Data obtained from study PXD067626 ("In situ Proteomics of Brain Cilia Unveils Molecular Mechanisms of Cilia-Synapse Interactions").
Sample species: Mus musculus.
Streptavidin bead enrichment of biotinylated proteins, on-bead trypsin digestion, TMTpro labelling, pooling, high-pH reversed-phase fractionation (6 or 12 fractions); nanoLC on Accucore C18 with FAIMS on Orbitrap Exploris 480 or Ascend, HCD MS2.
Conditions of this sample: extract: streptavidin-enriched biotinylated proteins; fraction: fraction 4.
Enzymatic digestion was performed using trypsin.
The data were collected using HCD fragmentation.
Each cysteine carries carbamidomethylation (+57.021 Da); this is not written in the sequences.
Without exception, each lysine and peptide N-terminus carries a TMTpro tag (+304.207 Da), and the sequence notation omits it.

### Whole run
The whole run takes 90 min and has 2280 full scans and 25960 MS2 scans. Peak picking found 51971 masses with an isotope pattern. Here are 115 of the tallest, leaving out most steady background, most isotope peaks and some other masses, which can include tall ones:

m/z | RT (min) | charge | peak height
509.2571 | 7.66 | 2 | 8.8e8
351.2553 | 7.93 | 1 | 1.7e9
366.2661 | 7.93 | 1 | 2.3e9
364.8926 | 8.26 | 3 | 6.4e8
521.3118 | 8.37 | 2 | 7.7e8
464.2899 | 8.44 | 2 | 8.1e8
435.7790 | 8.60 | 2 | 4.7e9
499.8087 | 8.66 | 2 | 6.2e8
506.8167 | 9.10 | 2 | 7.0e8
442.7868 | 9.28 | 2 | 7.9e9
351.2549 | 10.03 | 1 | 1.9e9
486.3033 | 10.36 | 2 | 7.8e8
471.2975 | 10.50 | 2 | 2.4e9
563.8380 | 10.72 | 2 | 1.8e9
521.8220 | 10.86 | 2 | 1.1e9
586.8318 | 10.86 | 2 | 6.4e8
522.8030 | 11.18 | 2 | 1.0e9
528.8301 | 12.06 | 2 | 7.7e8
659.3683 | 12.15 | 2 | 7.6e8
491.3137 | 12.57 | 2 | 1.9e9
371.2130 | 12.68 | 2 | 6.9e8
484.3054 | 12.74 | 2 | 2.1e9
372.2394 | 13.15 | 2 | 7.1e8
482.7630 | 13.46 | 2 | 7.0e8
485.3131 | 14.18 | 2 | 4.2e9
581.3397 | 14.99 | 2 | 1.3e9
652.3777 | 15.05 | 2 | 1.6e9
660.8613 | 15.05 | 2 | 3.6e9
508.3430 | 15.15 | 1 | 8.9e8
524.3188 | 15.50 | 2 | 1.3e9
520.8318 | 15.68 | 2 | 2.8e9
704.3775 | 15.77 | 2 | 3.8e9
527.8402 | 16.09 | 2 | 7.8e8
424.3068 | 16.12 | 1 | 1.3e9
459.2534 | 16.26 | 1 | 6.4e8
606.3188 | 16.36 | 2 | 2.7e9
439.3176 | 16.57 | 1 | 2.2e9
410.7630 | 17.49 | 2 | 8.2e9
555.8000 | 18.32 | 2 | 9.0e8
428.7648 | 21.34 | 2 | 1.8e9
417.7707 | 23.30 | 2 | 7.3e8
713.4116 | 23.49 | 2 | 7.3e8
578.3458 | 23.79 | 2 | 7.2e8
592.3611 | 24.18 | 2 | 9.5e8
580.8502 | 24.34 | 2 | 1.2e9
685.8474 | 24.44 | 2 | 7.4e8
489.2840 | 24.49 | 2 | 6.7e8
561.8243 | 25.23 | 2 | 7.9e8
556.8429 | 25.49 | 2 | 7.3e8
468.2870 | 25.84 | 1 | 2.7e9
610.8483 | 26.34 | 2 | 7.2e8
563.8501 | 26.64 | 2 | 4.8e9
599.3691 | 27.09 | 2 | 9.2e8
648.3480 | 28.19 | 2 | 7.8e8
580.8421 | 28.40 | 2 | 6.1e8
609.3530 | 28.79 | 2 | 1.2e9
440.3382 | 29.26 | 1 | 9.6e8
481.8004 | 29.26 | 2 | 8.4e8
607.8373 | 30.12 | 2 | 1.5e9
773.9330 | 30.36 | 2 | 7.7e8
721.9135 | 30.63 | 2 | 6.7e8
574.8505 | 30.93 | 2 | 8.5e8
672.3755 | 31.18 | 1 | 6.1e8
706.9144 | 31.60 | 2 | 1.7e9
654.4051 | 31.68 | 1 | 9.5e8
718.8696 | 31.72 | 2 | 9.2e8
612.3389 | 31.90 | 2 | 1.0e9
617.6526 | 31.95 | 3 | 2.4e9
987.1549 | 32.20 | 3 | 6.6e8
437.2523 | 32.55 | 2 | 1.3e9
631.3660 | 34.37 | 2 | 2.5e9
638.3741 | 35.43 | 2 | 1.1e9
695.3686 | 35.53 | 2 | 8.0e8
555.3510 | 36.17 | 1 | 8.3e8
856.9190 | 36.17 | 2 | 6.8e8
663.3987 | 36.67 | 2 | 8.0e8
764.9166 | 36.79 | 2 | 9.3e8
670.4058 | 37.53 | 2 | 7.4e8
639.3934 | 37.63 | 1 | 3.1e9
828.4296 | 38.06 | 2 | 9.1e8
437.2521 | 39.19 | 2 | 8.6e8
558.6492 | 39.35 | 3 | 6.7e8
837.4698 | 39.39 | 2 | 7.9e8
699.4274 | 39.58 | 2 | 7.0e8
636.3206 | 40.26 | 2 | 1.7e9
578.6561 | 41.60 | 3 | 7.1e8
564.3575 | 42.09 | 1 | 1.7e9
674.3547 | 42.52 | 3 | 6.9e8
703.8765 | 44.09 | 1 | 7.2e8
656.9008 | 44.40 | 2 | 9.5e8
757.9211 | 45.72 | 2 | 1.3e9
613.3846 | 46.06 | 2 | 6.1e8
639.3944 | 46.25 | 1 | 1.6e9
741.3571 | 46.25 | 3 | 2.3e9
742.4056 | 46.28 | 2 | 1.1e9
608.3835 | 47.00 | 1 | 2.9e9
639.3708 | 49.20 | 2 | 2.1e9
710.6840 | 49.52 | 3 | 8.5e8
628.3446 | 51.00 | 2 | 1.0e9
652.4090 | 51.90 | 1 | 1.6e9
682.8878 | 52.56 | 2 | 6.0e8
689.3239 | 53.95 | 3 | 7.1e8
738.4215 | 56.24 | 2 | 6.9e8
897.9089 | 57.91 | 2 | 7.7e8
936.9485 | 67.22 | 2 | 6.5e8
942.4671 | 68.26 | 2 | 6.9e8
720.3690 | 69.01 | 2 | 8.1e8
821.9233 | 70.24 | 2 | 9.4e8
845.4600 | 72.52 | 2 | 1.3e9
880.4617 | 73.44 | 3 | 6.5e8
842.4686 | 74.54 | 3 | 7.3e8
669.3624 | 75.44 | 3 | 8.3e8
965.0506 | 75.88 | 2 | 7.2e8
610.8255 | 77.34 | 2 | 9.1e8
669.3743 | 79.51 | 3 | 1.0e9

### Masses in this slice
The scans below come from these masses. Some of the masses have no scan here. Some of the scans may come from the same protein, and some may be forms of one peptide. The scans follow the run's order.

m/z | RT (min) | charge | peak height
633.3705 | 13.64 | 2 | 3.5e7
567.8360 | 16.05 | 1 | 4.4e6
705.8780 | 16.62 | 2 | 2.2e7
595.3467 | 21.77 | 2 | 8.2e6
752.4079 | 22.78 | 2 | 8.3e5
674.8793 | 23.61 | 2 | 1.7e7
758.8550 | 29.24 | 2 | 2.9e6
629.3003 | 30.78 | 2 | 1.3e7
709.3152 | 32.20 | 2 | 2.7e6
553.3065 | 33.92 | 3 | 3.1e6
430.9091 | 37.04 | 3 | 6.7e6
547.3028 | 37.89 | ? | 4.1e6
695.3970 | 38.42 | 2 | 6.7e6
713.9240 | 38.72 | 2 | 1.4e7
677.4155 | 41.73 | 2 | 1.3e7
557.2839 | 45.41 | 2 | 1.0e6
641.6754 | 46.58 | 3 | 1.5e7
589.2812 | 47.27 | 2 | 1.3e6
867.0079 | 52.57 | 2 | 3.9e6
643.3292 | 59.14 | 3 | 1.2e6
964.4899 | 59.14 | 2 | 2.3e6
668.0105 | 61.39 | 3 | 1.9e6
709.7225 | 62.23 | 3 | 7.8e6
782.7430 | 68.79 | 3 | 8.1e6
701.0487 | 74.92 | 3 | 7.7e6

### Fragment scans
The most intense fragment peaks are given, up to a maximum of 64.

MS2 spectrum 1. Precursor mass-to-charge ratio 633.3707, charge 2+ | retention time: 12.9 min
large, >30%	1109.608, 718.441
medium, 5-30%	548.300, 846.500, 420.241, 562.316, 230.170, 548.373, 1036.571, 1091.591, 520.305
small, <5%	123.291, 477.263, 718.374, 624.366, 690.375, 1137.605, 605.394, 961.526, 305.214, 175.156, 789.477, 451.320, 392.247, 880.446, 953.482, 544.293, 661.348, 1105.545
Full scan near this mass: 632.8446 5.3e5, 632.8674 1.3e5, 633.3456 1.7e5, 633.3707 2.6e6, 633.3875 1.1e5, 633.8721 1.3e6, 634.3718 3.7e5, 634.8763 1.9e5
Best match: DGAP(ox)GPK (confidence 0.45) / DGP(ox)AGPK (confidence 0.30)
These differ by one swap of neighbours.
Peaks accounted for, assuming the first:
| m/z | ion |
|---|---|
| 305.214 | whole tag |
| 392.247 | a1 |
| 420.241 | b1 |
| 451.320 | y1 |
| 477.263 | b2 |
| 520.305 | a3 |
| 548.300 | b3 |
| 548.373 | y2 |
| 605.394 | y3 |
| 624.366 | p-H2O++ |
| 661.348 | b4 |
| 690.375 | a5 |
| 718.374 | b5 |
| 718.441 | y4 |
| 789.477 | y5 |
| 846.500 | y6 |

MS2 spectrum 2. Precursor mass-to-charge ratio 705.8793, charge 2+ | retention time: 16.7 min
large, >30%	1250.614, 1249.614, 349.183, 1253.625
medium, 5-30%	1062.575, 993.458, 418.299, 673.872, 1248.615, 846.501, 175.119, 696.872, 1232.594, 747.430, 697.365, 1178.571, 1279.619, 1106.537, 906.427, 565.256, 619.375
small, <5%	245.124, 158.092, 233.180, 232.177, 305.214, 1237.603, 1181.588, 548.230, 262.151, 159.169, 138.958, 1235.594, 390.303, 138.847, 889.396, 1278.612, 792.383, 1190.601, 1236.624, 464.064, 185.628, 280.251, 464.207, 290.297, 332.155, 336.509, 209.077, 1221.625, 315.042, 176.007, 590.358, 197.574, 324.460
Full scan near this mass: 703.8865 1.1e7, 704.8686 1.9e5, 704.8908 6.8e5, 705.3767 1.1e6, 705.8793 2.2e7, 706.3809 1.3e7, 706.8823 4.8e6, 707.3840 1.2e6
Best match: ISNQVTDSSR (confidence 0.99)
From: Disheveled-associated activator of morphogenesis 1 (Daam1, Q8BPM0)
Peaks accounted for:
| m/z | ion |
|---|---|
| 158.092 | y1-NH3 |
| 175.119 | y1 |
| 245.124 | y2-NH3 |
| 262.151 | y2 |
| 305.214 | whole tag |
| 332.155 | y3-NH3 |
| 349.183 | y3 |
| 390.303 | a1 |
| 418.299 | b1 |
| 464.207 | y4 |
| 548.230 | y5-NH3 |
| 565.256 | y5 |
| 619.375 | b3 |
| 696.872 | p-H2O++ |
| 697.365 | p-NH3++ |
| 747.430 | b4 |
| 792.383 | y7 |
| 846.501 | b5 |
| 889.396 | y8-NH3 |
| 906.427 | y8 |
| 993.458 | y9 |
| 1062.575 | b7 |

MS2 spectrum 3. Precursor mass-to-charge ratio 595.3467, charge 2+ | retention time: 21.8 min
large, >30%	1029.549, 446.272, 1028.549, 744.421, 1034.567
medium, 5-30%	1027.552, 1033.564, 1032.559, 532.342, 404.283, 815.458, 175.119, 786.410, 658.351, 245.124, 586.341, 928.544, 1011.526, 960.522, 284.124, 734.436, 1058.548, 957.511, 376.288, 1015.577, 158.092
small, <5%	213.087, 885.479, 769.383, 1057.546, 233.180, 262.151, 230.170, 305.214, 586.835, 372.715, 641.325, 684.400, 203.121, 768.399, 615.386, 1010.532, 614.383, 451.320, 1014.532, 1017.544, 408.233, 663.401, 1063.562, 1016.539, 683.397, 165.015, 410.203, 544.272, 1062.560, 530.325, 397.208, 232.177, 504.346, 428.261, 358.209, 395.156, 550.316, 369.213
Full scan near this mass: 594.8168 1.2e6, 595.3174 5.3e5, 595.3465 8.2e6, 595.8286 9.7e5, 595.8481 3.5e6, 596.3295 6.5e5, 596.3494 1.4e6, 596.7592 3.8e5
Best match: VQPDAISR (confidence 0.99)
From: Myotubularin-related protein 5 (Sbf1, Q6ZPE2)
Peaks accounted for:
| m/z | ion |
|---|---|
| 158.092 | y1-NH3 |
| 175.119 | y1 |
| 213.087 | internal PD |
| 245.124 | y2-NH3 |
| 262.151 | y2 |
| 284.124 | internal PDA |
| 305.214 | whole tag |
| 358.209 | y3-NH3 |
| 376.288 | a1 |
| 397.208 | internal PDAI |
| 404.283 | b1 |
| 428.261 | y4-H2O |
| 446.272 | y4 |
| 504.346 | a2 |
| 532.342 | b2 |
| 544.272 | y5-NH3 |
| 586.341 | p-H2O++ |
| 586.835 | p-NH3++ |
| 641.325 | y6-NH3 |
| 658.351 | y6 |
| 744.421 | b4 |
| 768.399 | y7-H2O |
| 769.383 | y7-NH3 |
| 786.410 | y7 |
| 815.458 | b5 |
| 928.544 | b6 |
| 1015.577 | b7 |

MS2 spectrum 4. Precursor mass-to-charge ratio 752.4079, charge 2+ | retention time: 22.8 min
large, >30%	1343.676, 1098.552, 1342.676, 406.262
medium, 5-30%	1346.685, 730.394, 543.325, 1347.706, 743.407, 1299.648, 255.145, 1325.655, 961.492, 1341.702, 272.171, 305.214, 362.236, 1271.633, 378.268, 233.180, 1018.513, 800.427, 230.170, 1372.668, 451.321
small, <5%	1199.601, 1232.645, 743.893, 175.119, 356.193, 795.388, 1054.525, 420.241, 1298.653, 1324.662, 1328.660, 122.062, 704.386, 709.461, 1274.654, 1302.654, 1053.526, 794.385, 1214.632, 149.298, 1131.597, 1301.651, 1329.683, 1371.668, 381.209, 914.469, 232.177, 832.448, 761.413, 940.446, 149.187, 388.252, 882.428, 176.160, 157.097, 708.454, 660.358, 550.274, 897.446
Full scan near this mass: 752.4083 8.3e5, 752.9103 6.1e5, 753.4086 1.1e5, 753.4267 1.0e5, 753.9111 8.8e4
Best match: TPSNGAEGLTPR (confidence 0.99)
From: Cell division cycle 5-like protein (Cdc5l, Q6A068)
Peaks accounted for:
| m/z | ion |
|---|---|
| 175.119 | y1 |
| 255.145 | y2-NH3 |
| 272.171 | y2 |
| 305.214 | whole tag |
| 356.193 | y3-NH3 |
| 378.268 | a1 |
| 406.262 | b1 |
| 543.325 | y5 |
| 704.386 | b4 |
| 743.407 | y7 |
| 743.893 | p-NH3++ |
| 761.413 | b5 |
| 800.427 | y8 |
| 832.448 | b6 |
| 897.446 | y9-NH3 |
| 914.469 | y9 |
| 961.492 | b7 |
| 1018.513 | b8 |
| 1098.552 | y11 |
| 1131.597 | b9 |
| 1214.632 | b10-H2O |
| 1232.645 | b10 |

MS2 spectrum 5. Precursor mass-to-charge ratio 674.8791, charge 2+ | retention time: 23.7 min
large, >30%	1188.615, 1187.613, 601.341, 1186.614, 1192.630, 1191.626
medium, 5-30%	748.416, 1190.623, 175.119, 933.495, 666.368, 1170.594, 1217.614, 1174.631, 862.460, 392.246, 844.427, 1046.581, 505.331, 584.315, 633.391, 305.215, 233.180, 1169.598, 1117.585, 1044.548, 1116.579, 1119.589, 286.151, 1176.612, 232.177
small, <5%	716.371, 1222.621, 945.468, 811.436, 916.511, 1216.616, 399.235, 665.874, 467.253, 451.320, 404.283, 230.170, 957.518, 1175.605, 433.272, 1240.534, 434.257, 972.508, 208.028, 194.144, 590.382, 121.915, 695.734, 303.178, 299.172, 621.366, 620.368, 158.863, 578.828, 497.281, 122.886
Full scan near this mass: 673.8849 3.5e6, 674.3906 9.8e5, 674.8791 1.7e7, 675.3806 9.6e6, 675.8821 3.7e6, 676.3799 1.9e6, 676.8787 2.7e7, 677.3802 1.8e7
Best match: SIQDNALQR (confidence 0.99)
From: Myotubularin-related protein 5 (Sbf1, Q6ZPE2)
Peaks accounted for:
| m/z | ion |
|---|---|
| 175.119 | y1 |
| 286.151 | y2-NH3 |
| 299.172 | internal NAL |
| 303.178 | y2 |
| 305.215 | whole tag |
| 392.246 | b1 |
| 399.235 | y3-NH3 |
| 505.331 | b2 |
| 584.315 | y5-NH3 |
| 601.341 | y5 |
| 633.391 | b3 |
| 665.874 | p-H2O++ |
| 666.368 | p-NH3++ |
| 716.371 | y6 |
| 748.416 | b4 |
| 844.427 | y7 |
| 862.460 | b5 |
| 933.495 | b6 |
| 957.518 | y8 |
| 1046.581 | b7 |
| 1174.631 | b8 |

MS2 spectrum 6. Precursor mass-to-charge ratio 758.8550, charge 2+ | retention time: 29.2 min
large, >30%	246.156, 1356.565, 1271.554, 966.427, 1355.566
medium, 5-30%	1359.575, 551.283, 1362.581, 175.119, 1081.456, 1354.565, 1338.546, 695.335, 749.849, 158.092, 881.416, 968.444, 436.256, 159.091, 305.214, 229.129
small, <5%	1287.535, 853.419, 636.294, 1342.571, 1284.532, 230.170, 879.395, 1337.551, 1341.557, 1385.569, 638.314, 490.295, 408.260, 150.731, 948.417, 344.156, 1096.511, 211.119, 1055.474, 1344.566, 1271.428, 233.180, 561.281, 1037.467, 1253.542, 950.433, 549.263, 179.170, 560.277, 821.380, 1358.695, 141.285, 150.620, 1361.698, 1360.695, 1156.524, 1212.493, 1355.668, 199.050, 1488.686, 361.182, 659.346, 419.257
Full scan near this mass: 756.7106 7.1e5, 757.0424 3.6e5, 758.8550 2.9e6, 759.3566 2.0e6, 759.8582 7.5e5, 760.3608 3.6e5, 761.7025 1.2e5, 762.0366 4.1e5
Best match: MDSGWSSTDAR (confidence 0.99)
From: Kinase suppressor of Ras 1 (Ksr1, Q61097)
Peaks accounted for:
| m/z | ion |
|---|---|
| 158.092 | y1-NH3 |
| 159.091 | imm. W |
| 175.119 | y1 |
| 229.129 | y2-NH3 |
| 246.156 | y2 |
| 305.214 | whole tag |
| 344.156 | y3-NH3 |
| 361.182 | y3 |
| 408.260 | a1 |
| 436.256 | b1 |
| 549.263 | y5 |
| 551.283 | b2 |
| 636.294 | y6 |
| 638.314 | b3 |
| 695.335 | b4 |
| 749.849 | p-H2O++ |
| 853.419 | a5 |
| 879.395 | y8 |
| 881.416 | b5 |
| 948.417 | y9-H2O |
| 950.433 | b6-H2O |
| 966.427 | y9 |
| 968.444 | b6 |
| 1037.467 | b7-H2O |
| 1055.474 | b7 |
| 1081.456 | y10 |
| 1156.524 | b8 |
| 1253.542 | b9-H2O |
| 1271.554 | b9 |

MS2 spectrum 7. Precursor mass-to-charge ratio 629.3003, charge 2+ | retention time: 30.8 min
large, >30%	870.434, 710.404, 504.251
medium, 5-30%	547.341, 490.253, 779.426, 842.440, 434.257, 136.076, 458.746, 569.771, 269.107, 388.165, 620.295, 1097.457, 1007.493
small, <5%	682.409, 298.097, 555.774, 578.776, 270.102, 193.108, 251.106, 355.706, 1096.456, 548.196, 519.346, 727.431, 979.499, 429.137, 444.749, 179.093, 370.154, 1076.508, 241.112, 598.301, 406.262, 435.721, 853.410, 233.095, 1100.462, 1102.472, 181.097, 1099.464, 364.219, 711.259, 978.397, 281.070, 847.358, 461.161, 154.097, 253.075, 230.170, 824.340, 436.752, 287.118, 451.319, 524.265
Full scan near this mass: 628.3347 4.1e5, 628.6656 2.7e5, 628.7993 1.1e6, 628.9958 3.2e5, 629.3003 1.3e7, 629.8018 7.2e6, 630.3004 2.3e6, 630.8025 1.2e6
Best match: EIYCHMT (confidence 0.99)
From: Guanine nucleotide-binding protein G(o) subunit alpha (Gnao1, P18872)
Peaks accounted for:
| m/z | ion |
|---|---|
| 136.076 | imm. Y |
| 233.095 | y2-H2O |
| 241.112 | internal HM-CO |
| 251.106 | y2 |
| 269.107 | internal HM |
| 270.102 | internal CH-CO |
| 298.097 | internal CH |
| 370.154 | y3-H2O |
| 388.165 | y3 |
| 406.262 | a1 |
| 429.137 | internal CHM |
| 434.257 | b1 |
| 461.161 | internal YCH |
| 504.251 | b5++ |
| 519.346 | a2 |
| 547.341 | b2 |
| 548.196 | y4 |
| 569.771 | b6++ |
| 620.295 | p-H2O++ |
| 682.409 | a3 |
| 710.404 | b3 |
| 711.259 | y5 |
| 824.340 | y6 |
| 842.440 | a4 |
| 870.434 | b4 |
| 979.499 | a5 |
| 1007.493 | b5 |

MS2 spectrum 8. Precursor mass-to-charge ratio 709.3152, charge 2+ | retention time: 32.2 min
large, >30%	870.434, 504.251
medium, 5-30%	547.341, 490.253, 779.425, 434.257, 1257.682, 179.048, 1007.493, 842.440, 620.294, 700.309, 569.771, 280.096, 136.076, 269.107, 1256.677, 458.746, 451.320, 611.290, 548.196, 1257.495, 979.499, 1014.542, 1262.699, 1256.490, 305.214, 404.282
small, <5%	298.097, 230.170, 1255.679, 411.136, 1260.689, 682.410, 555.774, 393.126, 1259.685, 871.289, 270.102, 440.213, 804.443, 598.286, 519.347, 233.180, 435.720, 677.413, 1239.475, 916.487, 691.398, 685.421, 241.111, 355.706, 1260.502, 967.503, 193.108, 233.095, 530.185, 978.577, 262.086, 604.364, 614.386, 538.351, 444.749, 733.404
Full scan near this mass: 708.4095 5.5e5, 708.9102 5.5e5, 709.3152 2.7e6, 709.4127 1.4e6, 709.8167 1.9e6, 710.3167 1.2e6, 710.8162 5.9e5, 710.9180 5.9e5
Against scan 7, the neutral mass is about 160.03 Da heavier. The peaks in common include scan 7's b1, b2, b4, b5, b5++ and b6++. Shifted by that mass: scan 7's y2 to 411.136 (y3 here), y3 to 548.196 (y4 here), y5 to 871.289 (y6 here).
Best match: EIYCHMTC (confidence 0.99)
From: Guanine nucleotide-binding protein G(o) subunit alpha (Gnao1, P18872)
Peaks accounted for:
| m/z | ion |
|---|---|
| 136.076 | imm. Y |
| 179.048 | y1 |
| 233.095 | internal MT |
| 241.111 | internal HM-CO |
| 262.086 | y2-H2O |
| 269.107 | internal HM |
| 270.102 | internal CH-CO |
| 280.096 | y2 |
| 298.097 | internal CH |
| 305.214 | whole tag |
| 393.126 | y3-H2O |
| 411.136 | y3 |
| 434.257 | b1 |
| 504.251 | b5++ |
| 519.347 | a2 |
| 530.185 | y4-H2O |
| 547.341 | b2 |
| 548.196 | y4 |
| 569.771 | b6++ |
| 611.290 | b7-H2O++ |
| 620.294 | b7++ |
| 682.410 | a3 |
| 700.309 | p-H2O++ |
| 842.440 | a4 |
| 870.434 | b4 |
| 871.289 | y6 |
| 979.499 | a5 |
| 1007.493 | b5 |

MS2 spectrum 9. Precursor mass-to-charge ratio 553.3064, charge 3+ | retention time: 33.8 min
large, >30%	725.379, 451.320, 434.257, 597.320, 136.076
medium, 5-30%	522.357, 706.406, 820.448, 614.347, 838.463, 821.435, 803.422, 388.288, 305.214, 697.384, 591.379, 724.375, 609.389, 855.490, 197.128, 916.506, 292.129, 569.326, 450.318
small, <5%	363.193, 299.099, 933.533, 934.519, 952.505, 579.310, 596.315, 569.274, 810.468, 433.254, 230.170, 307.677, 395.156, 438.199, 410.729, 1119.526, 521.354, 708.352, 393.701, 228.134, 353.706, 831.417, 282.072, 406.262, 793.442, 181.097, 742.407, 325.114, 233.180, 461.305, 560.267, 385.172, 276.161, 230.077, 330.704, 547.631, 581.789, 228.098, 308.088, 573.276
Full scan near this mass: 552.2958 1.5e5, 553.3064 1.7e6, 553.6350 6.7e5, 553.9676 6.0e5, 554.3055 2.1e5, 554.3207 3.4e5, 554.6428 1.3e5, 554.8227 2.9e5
Best match: EYQLND(-h2o)SAK (confidence 0.75) / EYQLNDS(-h2o)AK (confidence 0.15)
Same sequence; the site is what is uncertain.
From: Guanine nucleotide-binding protein G(o) subunit alpha (Gnao1, P18872)
Peaks accounted for, assuming the first:
| m/z | ion |
|---|---|
| 136.076 | imm. Y |
| 228.134 | internal LN |
| 292.129 | internal YQ |
| 299.099 | internal ND(-h2o)S |
| 305.214 | whole tag |
| 353.706 | y4++ |
| 406.262 | a1 |
| 410.729 | y5++ |
| 434.257 | b1 |
| 451.320 | y1 |
| 522.357 | y2 |
| 547.631 | p-NH3+++ |
| 569.326 | a2 |
| 579.310 | b2-H2O |
| 591.379 | y3-H2O |
| 597.320 | b2 |
| 609.389 | y3 |
| 697.384 | a3 |
| 706.406 | y4 |
| 708.352 | b3-NH3 |
| 725.379 | b3 |
| 803.422 | y5-NH3 |
| 810.468 | a4 |
| 820.448 | y5 |
| 821.435 | b4-NH3 |
| 838.463 | b4 |
| 916.506 | y6-NH3 |
| 933.533 | y6 |
| 952.505 | b5 |
| 1119.526 | b7-NH3 |

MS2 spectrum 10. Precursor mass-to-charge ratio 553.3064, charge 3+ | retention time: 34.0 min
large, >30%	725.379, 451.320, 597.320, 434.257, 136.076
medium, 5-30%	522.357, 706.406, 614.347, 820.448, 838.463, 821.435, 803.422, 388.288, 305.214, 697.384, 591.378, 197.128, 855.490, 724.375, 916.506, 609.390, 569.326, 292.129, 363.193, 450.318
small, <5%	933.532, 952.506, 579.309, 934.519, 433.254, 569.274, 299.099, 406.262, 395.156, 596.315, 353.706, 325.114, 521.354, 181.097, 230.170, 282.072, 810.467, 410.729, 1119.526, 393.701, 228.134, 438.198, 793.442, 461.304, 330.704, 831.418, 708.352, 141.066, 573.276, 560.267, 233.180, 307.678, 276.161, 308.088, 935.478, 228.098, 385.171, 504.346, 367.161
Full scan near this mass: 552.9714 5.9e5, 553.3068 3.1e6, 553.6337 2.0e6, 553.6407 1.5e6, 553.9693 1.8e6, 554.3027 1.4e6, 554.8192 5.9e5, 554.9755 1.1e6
Best match: EYQLND(-h2o)SAK (confidence 0.75) / EYQLNDS(-h2o)AK (confidence 0.15)
Same sequence; the site is what is uncertain.
From: Guanine nucleotide-binding protein G(o) subunit alpha (Gnao1, P18872)
Peaks accounted for, assuming the first:
| m/z | ion |
|---|---|
| 136.076 | imm. Y |
| 228.134 | internal LN |
| 292.129 | internal YQ |
| 299.099 | internal ND(-h2o)S |
| 305.214 | whole tag |
| 353.706 | y4++ |
| 406.262 | a1 |
| 410.729 | y5++ |
| 434.257 | b1 |
| 451.320 | y1 |
| 504.346 | y2-H2O |
| 522.357 | y2 |
| 569.326 | a2 |
| 579.309 | b2-H2O |
| 591.378 | y3-H2O |
| 597.320 | b2 |
| 609.390 | y3 |
| 697.384 | a3 |
| 706.406 | y4 |
| 708.352 | b3-NH3 |
| 725.379 | b3 |
| 803.422 | y5-NH3 |
| 810.467 | a4 |
| 820.448 | y5 |
| 821.435 | b4-NH3 |
| 838.463 | b4 |
| 916.506 | y6-NH3 |
| 933.532 | y6 |
| 935.478 | b5-NH3 |
| 952.506 | b5 |
| 1119.526 | b7-NH3 |

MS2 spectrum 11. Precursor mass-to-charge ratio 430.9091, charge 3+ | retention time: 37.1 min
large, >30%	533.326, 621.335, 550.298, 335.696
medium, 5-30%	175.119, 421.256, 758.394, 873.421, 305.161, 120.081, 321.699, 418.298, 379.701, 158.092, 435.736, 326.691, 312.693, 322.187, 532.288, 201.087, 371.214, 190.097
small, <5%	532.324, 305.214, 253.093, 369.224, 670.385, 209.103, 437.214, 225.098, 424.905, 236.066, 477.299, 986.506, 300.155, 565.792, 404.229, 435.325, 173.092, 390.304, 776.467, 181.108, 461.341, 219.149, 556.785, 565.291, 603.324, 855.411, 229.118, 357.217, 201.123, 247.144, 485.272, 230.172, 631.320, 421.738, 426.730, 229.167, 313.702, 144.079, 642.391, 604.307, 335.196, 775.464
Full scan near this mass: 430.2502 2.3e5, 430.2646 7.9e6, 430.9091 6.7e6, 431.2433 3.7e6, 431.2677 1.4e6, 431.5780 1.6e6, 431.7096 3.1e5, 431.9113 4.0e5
Best match: LDHAEVFR (confidence 0.99)
From: Myotubularin-related protein 5 (Sbf1, Q6ZPE2)
Peaks accounted for:
| m/z | ion |
|---|---|
| 120.081 | imm. F |
| 158.092 | y1-NH3 |
| 173.092 | internal AE-CO |
| 175.119 | y1 |
| 181.108 | internal HA-CO |
| 201.087 | internal AE |
| 201.123 | internal EV-CO |
| 209.103 | internal HA |
| 219.149 | internal VF-CO |
| 225.098 | internal DH-CO |
| 229.118 | internal EV |
| 247.144 | internal VF |
| 253.093 | internal DH |
| 300.155 | internal AEV |
| 305.161 | y2-NH3 |
| 305.214 | whole tag |
| 322.187 | y2 |
| 326.691 | b3-H2O++ |
| 335.696 | b3++ |
| 371.214 | b4++ |
| 379.701 | y6++ |
| 390.304 | a1 |
| 404.229 | y3-NH3 |
| 418.298 | b1 |
| 421.256 | y3 |
| 424.905 | p-H2O+++ |
| 426.730 | b5-H2O++ |
| 435.736 | b5++ |
| 437.214 | y7++ |
| 485.272 | b6++ |
| 532.288 | y4-H2O |
| 533.326 | b2 |
| 550.298 | y4 |
| 603.324 | y5-H2O |
| 604.307 | y5-NH3 |
| 621.335 | y5 |
| 642.391 | a3 |
| 670.385 | b3 |
| 758.394 | y6 |
| 855.411 | y7-H2O |
| 873.421 | y7 |

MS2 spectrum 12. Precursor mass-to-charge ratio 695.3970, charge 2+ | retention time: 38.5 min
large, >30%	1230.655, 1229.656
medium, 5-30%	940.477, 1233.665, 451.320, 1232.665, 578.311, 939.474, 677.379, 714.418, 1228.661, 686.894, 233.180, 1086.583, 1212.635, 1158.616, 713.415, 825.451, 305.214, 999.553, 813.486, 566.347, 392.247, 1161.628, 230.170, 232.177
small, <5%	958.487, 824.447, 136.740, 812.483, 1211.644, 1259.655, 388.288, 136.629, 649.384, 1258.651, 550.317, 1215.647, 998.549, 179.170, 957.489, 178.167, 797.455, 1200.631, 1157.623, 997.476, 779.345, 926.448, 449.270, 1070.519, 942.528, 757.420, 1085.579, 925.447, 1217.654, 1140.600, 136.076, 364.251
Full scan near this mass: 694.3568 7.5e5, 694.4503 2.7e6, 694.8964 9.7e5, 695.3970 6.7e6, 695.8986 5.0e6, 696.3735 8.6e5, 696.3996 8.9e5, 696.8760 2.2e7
Best match: SGEVFDK (confidence 0.99)
From: Disheveled-associated activator of morphogenesis 1 (Daam1, Q8BPM0) (or a close relative)
Peaks accounted for:
| m/z | ion |
|---|---|
| 305.214 | whole tag |
| 364.251 | a1 |
| 392.247 | b1 |
| 449.270 | b2 |
| 451.320 | y1 |
| 550.317 | a3 |
| 566.347 | y2 |
| 578.311 | b3 |
| 649.384 | a4 |
| 677.379 | b4 |
| 713.415 | y3 |
| 812.483 | y4 |
| 824.447 | b5 |
| 939.474 | b6 |
| 998.549 | y6 |

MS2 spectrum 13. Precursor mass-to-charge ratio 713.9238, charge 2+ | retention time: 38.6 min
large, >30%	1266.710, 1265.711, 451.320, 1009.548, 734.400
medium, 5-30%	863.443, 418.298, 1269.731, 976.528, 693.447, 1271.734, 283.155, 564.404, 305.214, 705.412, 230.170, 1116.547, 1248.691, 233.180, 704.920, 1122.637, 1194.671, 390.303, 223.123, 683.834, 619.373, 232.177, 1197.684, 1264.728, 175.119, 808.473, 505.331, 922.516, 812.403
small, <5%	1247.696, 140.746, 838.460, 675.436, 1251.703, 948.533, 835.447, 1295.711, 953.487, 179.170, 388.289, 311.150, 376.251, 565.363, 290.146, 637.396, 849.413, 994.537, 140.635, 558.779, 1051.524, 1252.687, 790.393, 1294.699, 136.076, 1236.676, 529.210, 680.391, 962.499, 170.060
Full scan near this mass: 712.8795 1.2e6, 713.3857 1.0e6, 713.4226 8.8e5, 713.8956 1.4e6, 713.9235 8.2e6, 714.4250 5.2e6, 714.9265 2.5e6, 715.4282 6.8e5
Best match: LSNDEIK (confidence 0.99)
From: Disheveled-associated activator of morphogenesis 1 (Daam1, Q8BPM0)
Peaks accounted for:
| m/z | ion |
|---|---|
| 305.214 | whole tag |
| 390.303 | a1 |
| 418.298 | b1 |
| 451.320 | y1 |
| 505.331 | b2 |
| 564.404 | y2 |
| 619.373 | b3 |
| 675.436 | y3-H2O |
| 693.447 | y3 |
| 704.920 | p-H2O++ |
| 705.412 | p-NH3++ |
| 734.400 | b4 |
| 808.473 | y4 |
| 835.447 | a5 |
| 863.443 | b5 |
| 922.516 | y5 |
| 948.533 | a6 |
| 976.528 | b6 |
| 1009.548 | y6 |

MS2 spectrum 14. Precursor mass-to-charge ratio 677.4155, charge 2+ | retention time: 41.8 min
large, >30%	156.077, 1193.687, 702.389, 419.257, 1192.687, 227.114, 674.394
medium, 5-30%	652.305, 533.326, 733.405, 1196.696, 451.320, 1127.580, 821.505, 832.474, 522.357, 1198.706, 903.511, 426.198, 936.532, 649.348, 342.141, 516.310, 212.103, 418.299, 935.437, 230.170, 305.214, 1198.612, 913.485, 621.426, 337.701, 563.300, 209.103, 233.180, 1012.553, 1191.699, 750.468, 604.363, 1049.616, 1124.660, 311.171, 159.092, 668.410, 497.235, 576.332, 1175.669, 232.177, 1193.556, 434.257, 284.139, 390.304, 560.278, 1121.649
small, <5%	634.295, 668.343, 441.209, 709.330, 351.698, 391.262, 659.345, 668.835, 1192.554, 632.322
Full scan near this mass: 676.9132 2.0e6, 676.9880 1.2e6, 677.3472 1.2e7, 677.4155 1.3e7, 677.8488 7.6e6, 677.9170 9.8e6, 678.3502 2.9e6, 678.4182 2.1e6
Best match: LDAEVAK (confidence 0.99)
From: Catenin alpha-2 (Ctnna2, Q61301)
Peaks accounted for:
| m/z | ion |
|---|---|
| 305.214 | whole tag |
| 390.304 | a1 |
| 418.299 | b1 |
| 451.320 | y1 |
| 522.357 | y2 |
| 533.326 | b2 |
| 604.363 | b3 |
| 621.426 | y3 |
| 668.410 | p-H2O++ |
| 733.405 | b4 |
| 750.468 | y4 |
| 821.505 | y5 |
| 832.474 | b5 |
| 903.511 | b6 |
| 936.532 | y6 |

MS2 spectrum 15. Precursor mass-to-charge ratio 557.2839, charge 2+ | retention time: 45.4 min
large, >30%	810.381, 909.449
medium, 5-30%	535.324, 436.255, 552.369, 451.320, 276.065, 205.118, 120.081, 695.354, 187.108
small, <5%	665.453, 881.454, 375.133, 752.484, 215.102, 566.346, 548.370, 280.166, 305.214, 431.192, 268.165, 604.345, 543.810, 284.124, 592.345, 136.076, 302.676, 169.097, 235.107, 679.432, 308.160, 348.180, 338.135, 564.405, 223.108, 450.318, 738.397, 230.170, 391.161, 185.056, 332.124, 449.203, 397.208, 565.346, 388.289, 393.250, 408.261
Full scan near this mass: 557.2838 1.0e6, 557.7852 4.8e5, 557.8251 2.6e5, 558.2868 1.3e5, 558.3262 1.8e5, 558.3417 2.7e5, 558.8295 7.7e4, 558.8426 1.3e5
Best match: MVCDVVS (confidence 0.95)
From: Guanine nucleotide-binding protein G(o) subunit alpha (Gnao1, P18872)
Peaks accounted for:
| m/z | ion |
|---|---|
| 187.108 | y2-H2O |
| 205.118 | y2 |
| 215.102 | internal DV |
| 276.065 | internal CD |
| 305.214 | whole tag |
| 375.133 | internal VCD |
| 408.261 | a1 |
| 436.255 | b1 |
| 535.324 | b2 |
| 695.354 | b3 |
| 810.381 | b4 |
| 881.454 | a5 |
| 909.449 | b5 |

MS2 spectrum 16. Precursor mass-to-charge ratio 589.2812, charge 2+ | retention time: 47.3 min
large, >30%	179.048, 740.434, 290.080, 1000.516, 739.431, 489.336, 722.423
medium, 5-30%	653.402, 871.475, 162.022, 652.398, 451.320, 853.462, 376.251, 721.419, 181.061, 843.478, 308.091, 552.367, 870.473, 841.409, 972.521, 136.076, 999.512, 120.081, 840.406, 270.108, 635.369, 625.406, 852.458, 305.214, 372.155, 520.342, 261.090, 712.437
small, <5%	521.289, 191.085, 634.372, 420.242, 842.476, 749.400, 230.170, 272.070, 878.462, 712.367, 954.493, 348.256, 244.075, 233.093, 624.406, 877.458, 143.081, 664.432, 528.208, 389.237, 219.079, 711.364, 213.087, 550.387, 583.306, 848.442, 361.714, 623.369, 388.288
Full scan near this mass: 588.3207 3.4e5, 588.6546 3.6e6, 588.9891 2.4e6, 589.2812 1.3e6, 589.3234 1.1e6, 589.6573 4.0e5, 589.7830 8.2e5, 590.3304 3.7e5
Best match: ALYSMEC (confidence 0.99)
From: Ribosome quality control complex subunit TCF25 (Tcf25, Q8R3L2)
Peaks accounted for:
| m/z | ion |
|---|---|
| 136.076 | imm. Y |
| 179.048 | y1 |
| 191.085 | internal SM-CO |
| 219.079 | internal SM |
| 233.093 | internal ME-CO |
| 261.090 | internal ME |
| 290.080 | y2-H2O |
| 305.214 | whole tag |
| 308.091 | y2 |
| 348.256 | a1 |
| 376.251 | b1 |
| 489.336 | b2 |
| 624.406 | a3 |
| 652.398 | b3 |
| 721.419 | b4-H2O |
| 739.431 | b4 |
| 842.476 | a5 |
| 852.458 | b5-H2O |
| 870.473 | b5 |
| 999.512 | b6 |

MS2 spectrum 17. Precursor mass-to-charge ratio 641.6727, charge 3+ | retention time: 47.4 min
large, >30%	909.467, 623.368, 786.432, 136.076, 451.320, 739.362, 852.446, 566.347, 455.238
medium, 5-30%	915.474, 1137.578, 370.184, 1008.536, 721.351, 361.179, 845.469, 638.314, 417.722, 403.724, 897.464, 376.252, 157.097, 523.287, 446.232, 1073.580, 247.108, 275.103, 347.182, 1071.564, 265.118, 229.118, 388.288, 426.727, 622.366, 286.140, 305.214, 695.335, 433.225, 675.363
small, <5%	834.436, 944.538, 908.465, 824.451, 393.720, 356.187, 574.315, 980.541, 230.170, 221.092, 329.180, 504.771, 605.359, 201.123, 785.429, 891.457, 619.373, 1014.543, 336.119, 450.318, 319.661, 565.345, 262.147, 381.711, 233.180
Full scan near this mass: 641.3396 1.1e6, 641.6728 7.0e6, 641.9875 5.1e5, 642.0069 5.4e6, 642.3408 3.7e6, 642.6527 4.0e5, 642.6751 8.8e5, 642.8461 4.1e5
Best match: AM(ox)DTLGVEYGDK (confidence 0.99)
From: Guanine nucleotide-binding protein G(o) subunit alpha (Gnao1, P18872)
Peaks accounted for:
| m/z | ion |
|---|---|
| 136.076 | imm. Y |
| 157.097 | internal GV |
| 201.123 | internal VE-CO |
| 221.092 | internal YG |
| 229.118 | internal VE |
| 286.140 | internal GVE |
| 305.214 | whole tag |
| 336.119 | internal YGD |
| 376.252 | b1 |
| 393.720 | y4++ |
| 451.320 | y1 |
| 523.287 | b2 |
| 566.347 | y2 |
| 574.315 | b3-CH4SO |
| 605.359 | y3-H2O |
| 623.368 | y3 |
| 638.314 | b3 |
| 675.363 | b4-CH4SO |
| 721.351 | b4-H2O |
| 739.362 | b4 |
| 786.432 | y4 |
| 824.451 | a5 |
| 834.436 | b5-H2O |
| 845.469 | b6-CH4SO |
| 852.446 | b5 |
| 891.457 | b6-H2O |
| 897.464 | y5-H2O |
| 909.467 | b6 |
| 915.474 | y5 |
| 944.538 | b7-CH4SO |
| 980.541 | a7 |
| 1008.536 | b7 |
| 1014.543 | y6 |
| 1071.564 | y7 |
| 1073.580 | b8-CH4SO |
| 1137.578 | b8 |

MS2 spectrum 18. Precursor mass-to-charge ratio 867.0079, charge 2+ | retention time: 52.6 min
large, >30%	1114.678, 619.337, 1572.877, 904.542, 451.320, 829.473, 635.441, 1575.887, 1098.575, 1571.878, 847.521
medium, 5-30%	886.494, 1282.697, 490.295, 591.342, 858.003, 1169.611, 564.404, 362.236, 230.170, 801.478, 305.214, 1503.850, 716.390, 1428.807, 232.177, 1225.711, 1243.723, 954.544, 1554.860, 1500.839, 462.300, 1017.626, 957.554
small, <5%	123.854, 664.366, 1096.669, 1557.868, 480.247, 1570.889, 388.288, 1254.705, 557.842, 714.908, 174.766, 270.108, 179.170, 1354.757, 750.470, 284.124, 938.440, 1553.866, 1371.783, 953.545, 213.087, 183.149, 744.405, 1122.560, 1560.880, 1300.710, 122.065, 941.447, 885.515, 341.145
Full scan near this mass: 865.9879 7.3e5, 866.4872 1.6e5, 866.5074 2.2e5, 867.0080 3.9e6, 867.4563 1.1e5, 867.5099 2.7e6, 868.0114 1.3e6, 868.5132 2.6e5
Best match: GQEPLGPDALK (confidence 0.99)
From: Ribosome quality control complex subunit TCF25 (Tcf25, Q8R3L2)
Peaks accounted for:
| m/z | ion |
|---|---|
| 213.087 | internal PD |
| 270.108 | internal GPD |
| 284.124 | internal PDA |
| 305.214 | whole tag |
| 341.145 | internal GPDA |
| 362.236 | b1 |
| 451.320 | y1 |
| 462.300 | a2 |
| 480.247 | internal PLGPD |
| 490.295 | b2 |
| 557.842 | y8++ |
| 564.404 | y2 |
| 591.342 | a3 |
| 619.337 | b3 |
| 635.441 | y3 |
| 716.390 | b4 |
| 750.470 | y4 |
| 801.478 | a5 |
| 829.473 | b5 |
| 847.521 | y5 |
| 858.003 | p-H2O++ |
| 886.494 | b6 |
| 904.542 | y6 |
| 1017.626 | y7 |
| 1096.669 | y8-H2O |
| 1098.575 | b8 |
| 1114.678 | y8 |
| 1169.611 | b9 |
| 1225.711 | y9-H2O |
| 1243.723 | y9 |
| 1254.705 | a10 |
| 1282.697 | b10 |
| 1354.757 | y10-NH3 |
| 1371.783 | y10 |

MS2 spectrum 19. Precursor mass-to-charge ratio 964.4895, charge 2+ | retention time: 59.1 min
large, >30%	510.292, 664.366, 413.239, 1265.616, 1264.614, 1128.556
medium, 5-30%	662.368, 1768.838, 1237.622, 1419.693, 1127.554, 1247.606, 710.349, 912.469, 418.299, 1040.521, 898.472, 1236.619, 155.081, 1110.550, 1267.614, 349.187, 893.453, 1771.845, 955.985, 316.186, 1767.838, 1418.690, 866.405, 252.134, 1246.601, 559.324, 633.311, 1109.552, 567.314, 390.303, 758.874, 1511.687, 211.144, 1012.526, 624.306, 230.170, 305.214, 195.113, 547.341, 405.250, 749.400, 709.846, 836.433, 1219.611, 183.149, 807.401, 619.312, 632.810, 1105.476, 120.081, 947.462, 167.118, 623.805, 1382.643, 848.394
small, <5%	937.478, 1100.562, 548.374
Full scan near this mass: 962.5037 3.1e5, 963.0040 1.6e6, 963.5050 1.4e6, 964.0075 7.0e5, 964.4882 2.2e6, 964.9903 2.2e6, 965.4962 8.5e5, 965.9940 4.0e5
Best match: IEDSSGFSHPGPPPLS (confidence 0.99)
From: Ribosome quality control complex subunit TCF25 (Tcf25, Q8R3L2)
Peaks accounted for:
| m/z | ion |
|---|---|
| 120.081 | imm. F |
| 155.081 | internal PG |
| 167.118 | internal PP-CO |
| 183.149 | internal PL-CO |
| 195.113 | internal PP |
| 211.144 | internal PL |
| 252.134 | internal PGP |
| 305.214 | whole tag |
| 316.186 | y3 |
| 349.187 | internal PGPP |
| 390.303 | a1 |
| 405.250 | internal PPPL |
| 413.239 | y4 |
| 418.299 | b1 |
| 510.292 | y5 |
| 547.341 | b2 |
| 559.324 | internal PGPPPL |
| 567.314 | y6 |
| 623.805 | b9-H2O++ |
| 632.810 | b9++ |
| 662.368 | b3 |
| 664.366 | y7 |
| 709.846 | b11++ |
| 749.400 | b4 |
| 836.433 | b5 |
| 893.453 | b6 |
| 1012.526 | a7 |
| 1040.521 | b7 |
| 1109.552 | b8-H2O |
| 1127.554 | b8 |
| 1128.556 | b8 13C |
| 1236.619 | a9 |
| 1246.601 | b9-H2O |
| 1264.614 | b9 |
| 1265.616 | b9 13C |
| 1418.690 | b11 |

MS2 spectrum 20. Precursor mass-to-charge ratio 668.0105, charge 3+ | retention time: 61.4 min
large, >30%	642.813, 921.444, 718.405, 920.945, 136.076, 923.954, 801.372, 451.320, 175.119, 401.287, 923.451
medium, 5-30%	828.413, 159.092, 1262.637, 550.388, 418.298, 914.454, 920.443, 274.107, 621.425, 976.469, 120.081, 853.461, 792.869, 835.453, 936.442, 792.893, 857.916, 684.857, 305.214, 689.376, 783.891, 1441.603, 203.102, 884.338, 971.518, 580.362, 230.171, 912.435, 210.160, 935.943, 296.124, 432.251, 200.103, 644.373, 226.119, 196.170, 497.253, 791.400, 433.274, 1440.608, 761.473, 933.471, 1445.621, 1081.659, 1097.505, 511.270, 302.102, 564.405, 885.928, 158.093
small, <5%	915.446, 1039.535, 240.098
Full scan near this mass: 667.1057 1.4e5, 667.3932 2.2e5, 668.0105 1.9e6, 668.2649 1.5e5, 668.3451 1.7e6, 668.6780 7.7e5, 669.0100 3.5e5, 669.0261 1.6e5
Best match: IGAGDYQPTEQDILR + a sodium ion in place of a proton (+21.982 Da) (site open) (confidence 0.40)
From: Guanine nucleotide-binding protein G(o) subunit alpha (Gnao1, P18872), if the peptide is right
Peaks accounted for:
| m/z | ion |
|---|---|
| 136.076 | imm. Y |
| 158.093 | y1-NH3 |
| 175.119 | y1 |
| 305.214 | whole tag |
| 401.287 | y3 |
| 418.298 | b1 |
| 497.253 | y8++ |
| 642.813 | y10++ |
| 644.373 | y5 |
| 718.405 | b5 |
| 792.869 | y14++ |
| 976.469 | y8-NH3 |

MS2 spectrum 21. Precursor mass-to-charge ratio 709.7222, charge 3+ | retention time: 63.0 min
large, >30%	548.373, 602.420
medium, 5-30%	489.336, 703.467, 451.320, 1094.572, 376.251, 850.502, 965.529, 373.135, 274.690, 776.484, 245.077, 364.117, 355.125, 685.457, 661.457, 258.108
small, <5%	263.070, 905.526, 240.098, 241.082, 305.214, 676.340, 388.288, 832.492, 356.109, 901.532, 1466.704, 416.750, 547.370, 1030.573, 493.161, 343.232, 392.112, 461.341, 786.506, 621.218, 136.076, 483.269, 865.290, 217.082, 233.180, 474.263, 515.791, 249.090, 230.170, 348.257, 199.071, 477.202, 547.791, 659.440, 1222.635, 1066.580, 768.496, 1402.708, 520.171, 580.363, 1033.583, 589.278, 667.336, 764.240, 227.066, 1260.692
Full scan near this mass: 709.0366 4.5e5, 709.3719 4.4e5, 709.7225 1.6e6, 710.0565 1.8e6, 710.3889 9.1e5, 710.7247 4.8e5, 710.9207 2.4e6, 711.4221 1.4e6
Best match: AILTM(ox)DEQEDLPK (confidence 0.99)
From: Disheveled-associated activator of morphogenesis 1 (Daam1, Q8BPM0)
Peaks accounted for:
| m/z | ion |
|---|---|
| 217.082 | internal DE-CO |
| 227.066 | internal DE-H2O |
| 240.098 | internal EQ-H2O |
| 245.077 | internal DE |
| 249.090 | internal TM(ox) |
| 258.108 | internal EQ |
| 263.070 | internal M(ox)D |
| 274.690 | y2++ |
| 305.214 | whole tag |
| 348.257 | a1 |
| 355.125 | internal DEQ-H2O |
| 364.117 | internal TM(ox)D |
| 373.135 | internal DEQ |
| 376.251 | b1 |
| 392.112 | internal M(ox)DE |
| 451.320 | y1 |
| 461.341 | a2 |
| 477.202 | internal LTM(ox)D |
| 489.336 | b2 |
| 493.161 | internal TM(ox)DE |
| 520.171 | internal M(ox)DEQ |
| 548.373 | y2 |
| 602.420 | b3 |
| 661.457 | y3 |
| 685.457 | b4-H2O |
| 703.467 | b4 |
| 776.484 | y4 |
| 786.506 | b5-CH4SO |
| 832.492 | b5-H2O |
| 850.502 | b5 |
| 901.532 | b6-CH4SO |
| 905.526 | y5 |
| 965.529 | b6 |
| 1030.573 | b7-CH4SO |
| 1033.583 | y6 |
| 1066.580 | a7 |
| 1094.572 | b7 |
| 1222.635 | b8 |
| 1402.708 | b10-CH4SO |
| 1466.704 | b10 |

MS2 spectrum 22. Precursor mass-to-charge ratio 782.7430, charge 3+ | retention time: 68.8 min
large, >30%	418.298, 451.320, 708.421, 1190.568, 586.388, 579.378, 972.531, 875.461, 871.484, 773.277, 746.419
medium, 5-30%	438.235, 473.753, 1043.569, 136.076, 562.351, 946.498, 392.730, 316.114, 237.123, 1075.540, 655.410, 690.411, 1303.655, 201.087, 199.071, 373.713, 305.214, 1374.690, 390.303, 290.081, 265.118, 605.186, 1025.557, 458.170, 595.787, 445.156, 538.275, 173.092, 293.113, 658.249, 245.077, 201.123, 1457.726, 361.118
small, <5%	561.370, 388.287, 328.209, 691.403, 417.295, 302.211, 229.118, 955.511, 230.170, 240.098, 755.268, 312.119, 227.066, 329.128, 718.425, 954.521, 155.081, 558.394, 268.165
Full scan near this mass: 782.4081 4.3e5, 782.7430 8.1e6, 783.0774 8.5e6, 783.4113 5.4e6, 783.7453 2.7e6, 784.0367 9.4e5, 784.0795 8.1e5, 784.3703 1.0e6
Best match: LPACEAEDLATYEQK (confidence 0.99)
From: Small ribosomal subunit protein mS27 (Mrps27, Q8BK72)
Peaks accounted for:
| m/z | ion |
|---|---|
| 136.076 | imm. Y |
| 155.081 | internal AT-H2O |
| 173.092 | internal AT |
| 201.087 | internal EA |
| 201.123 | internal DL-CO |
| 227.066 | internal ED-H2O |
| 229.118 | internal DL |
| 237.123 | internal TY-CO |
| 245.077 | internal ED |
| 265.118 | internal TY |
| 290.081 | internal CE |
| 293.113 | internal YE |
| 305.214 | whole tag |
| 316.114 | internal AED |
| 329.128 | internal PAC |
| 361.118 | internal ACE |
| 390.303 | a1 |
| 418.298 | b1 |
| 445.156 | internal EAED |
| 451.320 | y1 |
| 458.170 | internal PACE |
| 558.394 | a3 |
| 561.370 | y2-H2O |
| 562.351 | y2-NH3 |
| 579.378 | y2 |
| 586.388 | b3 |
| 658.249 | internal PACEAE |
| 690.411 | y3-H2O |
| 708.421 | y3 |
| 718.425 | a4 |
| 746.419 | b4 |
| 871.484 | y4 |
| 875.461 | b5 |
| 946.498 | b6 |
| 954.521 | y5-H2O |
| 955.511 | y5-NH3 |
| 972.531 | y5 |
| 1025.557 | y6-H2O |
| 1043.569 | y6 |
| 1075.540 | b7 |
| 1190.568 | b8 |
| 1303.655 | b9 |
| 1374.690 | b10 |
| 1457.726 | b11-H2O |

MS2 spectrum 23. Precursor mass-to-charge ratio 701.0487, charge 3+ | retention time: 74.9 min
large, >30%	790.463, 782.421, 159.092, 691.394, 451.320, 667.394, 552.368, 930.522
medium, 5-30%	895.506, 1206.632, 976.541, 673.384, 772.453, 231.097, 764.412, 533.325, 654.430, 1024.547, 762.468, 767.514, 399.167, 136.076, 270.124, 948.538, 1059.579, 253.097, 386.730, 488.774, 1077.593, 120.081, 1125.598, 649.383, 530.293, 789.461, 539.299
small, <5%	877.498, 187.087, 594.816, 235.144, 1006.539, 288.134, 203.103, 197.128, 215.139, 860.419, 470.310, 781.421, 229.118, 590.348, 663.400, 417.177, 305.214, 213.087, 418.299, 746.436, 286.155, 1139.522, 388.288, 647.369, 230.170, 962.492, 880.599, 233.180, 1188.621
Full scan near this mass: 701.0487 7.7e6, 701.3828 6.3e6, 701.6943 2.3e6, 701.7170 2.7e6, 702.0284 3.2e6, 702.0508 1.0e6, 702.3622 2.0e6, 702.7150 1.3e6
Best match: LDGTVWTEIDDTK (confidence 0.99)
From: Disheveled-associated activator of morphogenesis 1 (Daam1, Q8BPM0)
Peaks accounted for:
| m/z | ion |
|---|---|
| 159.092 | imm. W |
| 203.103 | internal TE-CO |
| 213.087 | internal TE-H2O |
| 229.118 | internal ID |
| 231.097 | internal TE |
| 270.124 | internal WT-H2O |
| 286.155 | internal VW |
| 288.134 | internal WT |
| 305.214 | whole tag |
| 399.167 | internal WTE-H2O |
| 417.177 | internal WTE |
| 418.299 | b1 |
| 451.320 | y1 |
| 533.325 | b2 |
| 552.368 | y2 |
| 590.348 | b3 |
| 649.383 | y3-H2O |
| 663.400 | a4 |
| 667.394 | y3 |
| 673.384 | b4-H2O |
| 691.394 | b4 |
| 762.468 | a5 |
| 764.412 | y4-H2O |
| 772.453 | b5-H2O |
| 782.421 | y4 |
| 790.463 | b5 |
| 877.498 | y5-H2O |
| 895.506 | y5 |
| 976.541 | b6 |
| 1006.539 | y6-H2O |
| 1024.547 | y6 |
| 1059.579 | b7-H2O |
| 1077.593 | b7 |
| 1125.598 | y7 |
| 1188.621 | b8-H2O |
| 1206.632 | b8 |

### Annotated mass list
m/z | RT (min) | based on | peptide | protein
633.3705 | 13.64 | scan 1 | DGAP(ox)GPK (only a guess) | -
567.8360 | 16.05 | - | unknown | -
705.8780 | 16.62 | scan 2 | ISNQVTDSSR | Daam1
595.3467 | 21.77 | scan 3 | VQPDAISR | Sbf1
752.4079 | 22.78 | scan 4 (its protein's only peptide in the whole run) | TPSNGAEGLTPR | Cdc5l (rests on one peptide)
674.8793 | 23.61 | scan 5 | SIQDNALQR | Sbf1
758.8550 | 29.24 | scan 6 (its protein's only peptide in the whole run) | MDSGWSSTDAR | Ksr1 (rests on one peptide)
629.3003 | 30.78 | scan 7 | EIYCHMT | Gnao1
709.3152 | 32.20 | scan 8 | EIYCHMTC | Gnao1
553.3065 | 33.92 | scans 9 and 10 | EYQLND(-h2o)SAK (site uncertain) | Gnao1
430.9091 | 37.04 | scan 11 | LDHAEVFR | Sbf1
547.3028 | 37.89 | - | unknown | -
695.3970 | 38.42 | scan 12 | SGEVFDK | Daam1 (or a close relative)
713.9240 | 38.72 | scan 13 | LSNDEIK | Daam1
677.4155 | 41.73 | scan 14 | LDAEVAK | Ctnna2
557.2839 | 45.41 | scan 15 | MVCDVVS | Gnao1
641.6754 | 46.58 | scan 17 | AM(ox)DTLGVEYGDK | Gnao1
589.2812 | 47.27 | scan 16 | ALYSMEC | Tcf25
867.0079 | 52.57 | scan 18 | GQEPLGPDALK | Tcf25
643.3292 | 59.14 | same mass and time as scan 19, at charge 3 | IEDSSGFSHPGPPPLS | Tcf25
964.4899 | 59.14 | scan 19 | IEDSSGFSHPGPPPLS | Tcf25
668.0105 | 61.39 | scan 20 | IGAGDYQPTEQDILR plus a sodium ion in place of a proton (+21.982 Da), site not determined (only a guess) | Gnao1, if the peptide is right
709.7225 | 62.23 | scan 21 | AILTM(ox)DEQEDLPK | Daam1
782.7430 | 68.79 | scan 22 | LPACEAEDLATYEQK | Mrps27
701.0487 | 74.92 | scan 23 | LDGTVWTEIDDTK | Daam1

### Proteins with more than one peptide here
- Scans 2, 12, 13, 21 and 23: 5 peptides of Disheveled-associated activator of morphogenesis 1 (Daam1, Q8BPM0). These scans cover residues 623-635, 704-710, 712-724, 1041-1047 and 1059-1068 of its 1077 residues. 1 of the peptides could also come from a close relative.
- Scans 3, 5 and 11: 3 peptides of Myotubularin-related protein 5 (Sbf1, Q6ZPE2). These scans cover residues 139-146, 1174-1182 and 1645-1652 of its 1867 residues.
- Scans 7, 8, 9, 10, 15 and 17: 5 peptides of Guanine nucleotide-binding protein G(o) subunit alpha (Gnao1, P18872). These scans cover residues 87-98, 106-112, 146-154 and 318-325 of its 354 residues. Scan 20 may belong here too.
- Scans 16, 18 and 19: 3 peptides of Ribosome quality control complex subunit TCF25 (Tcf25, Q8R3L2). These scans cover residues 15-25, 157-172 and 312-318 of its 676 residues.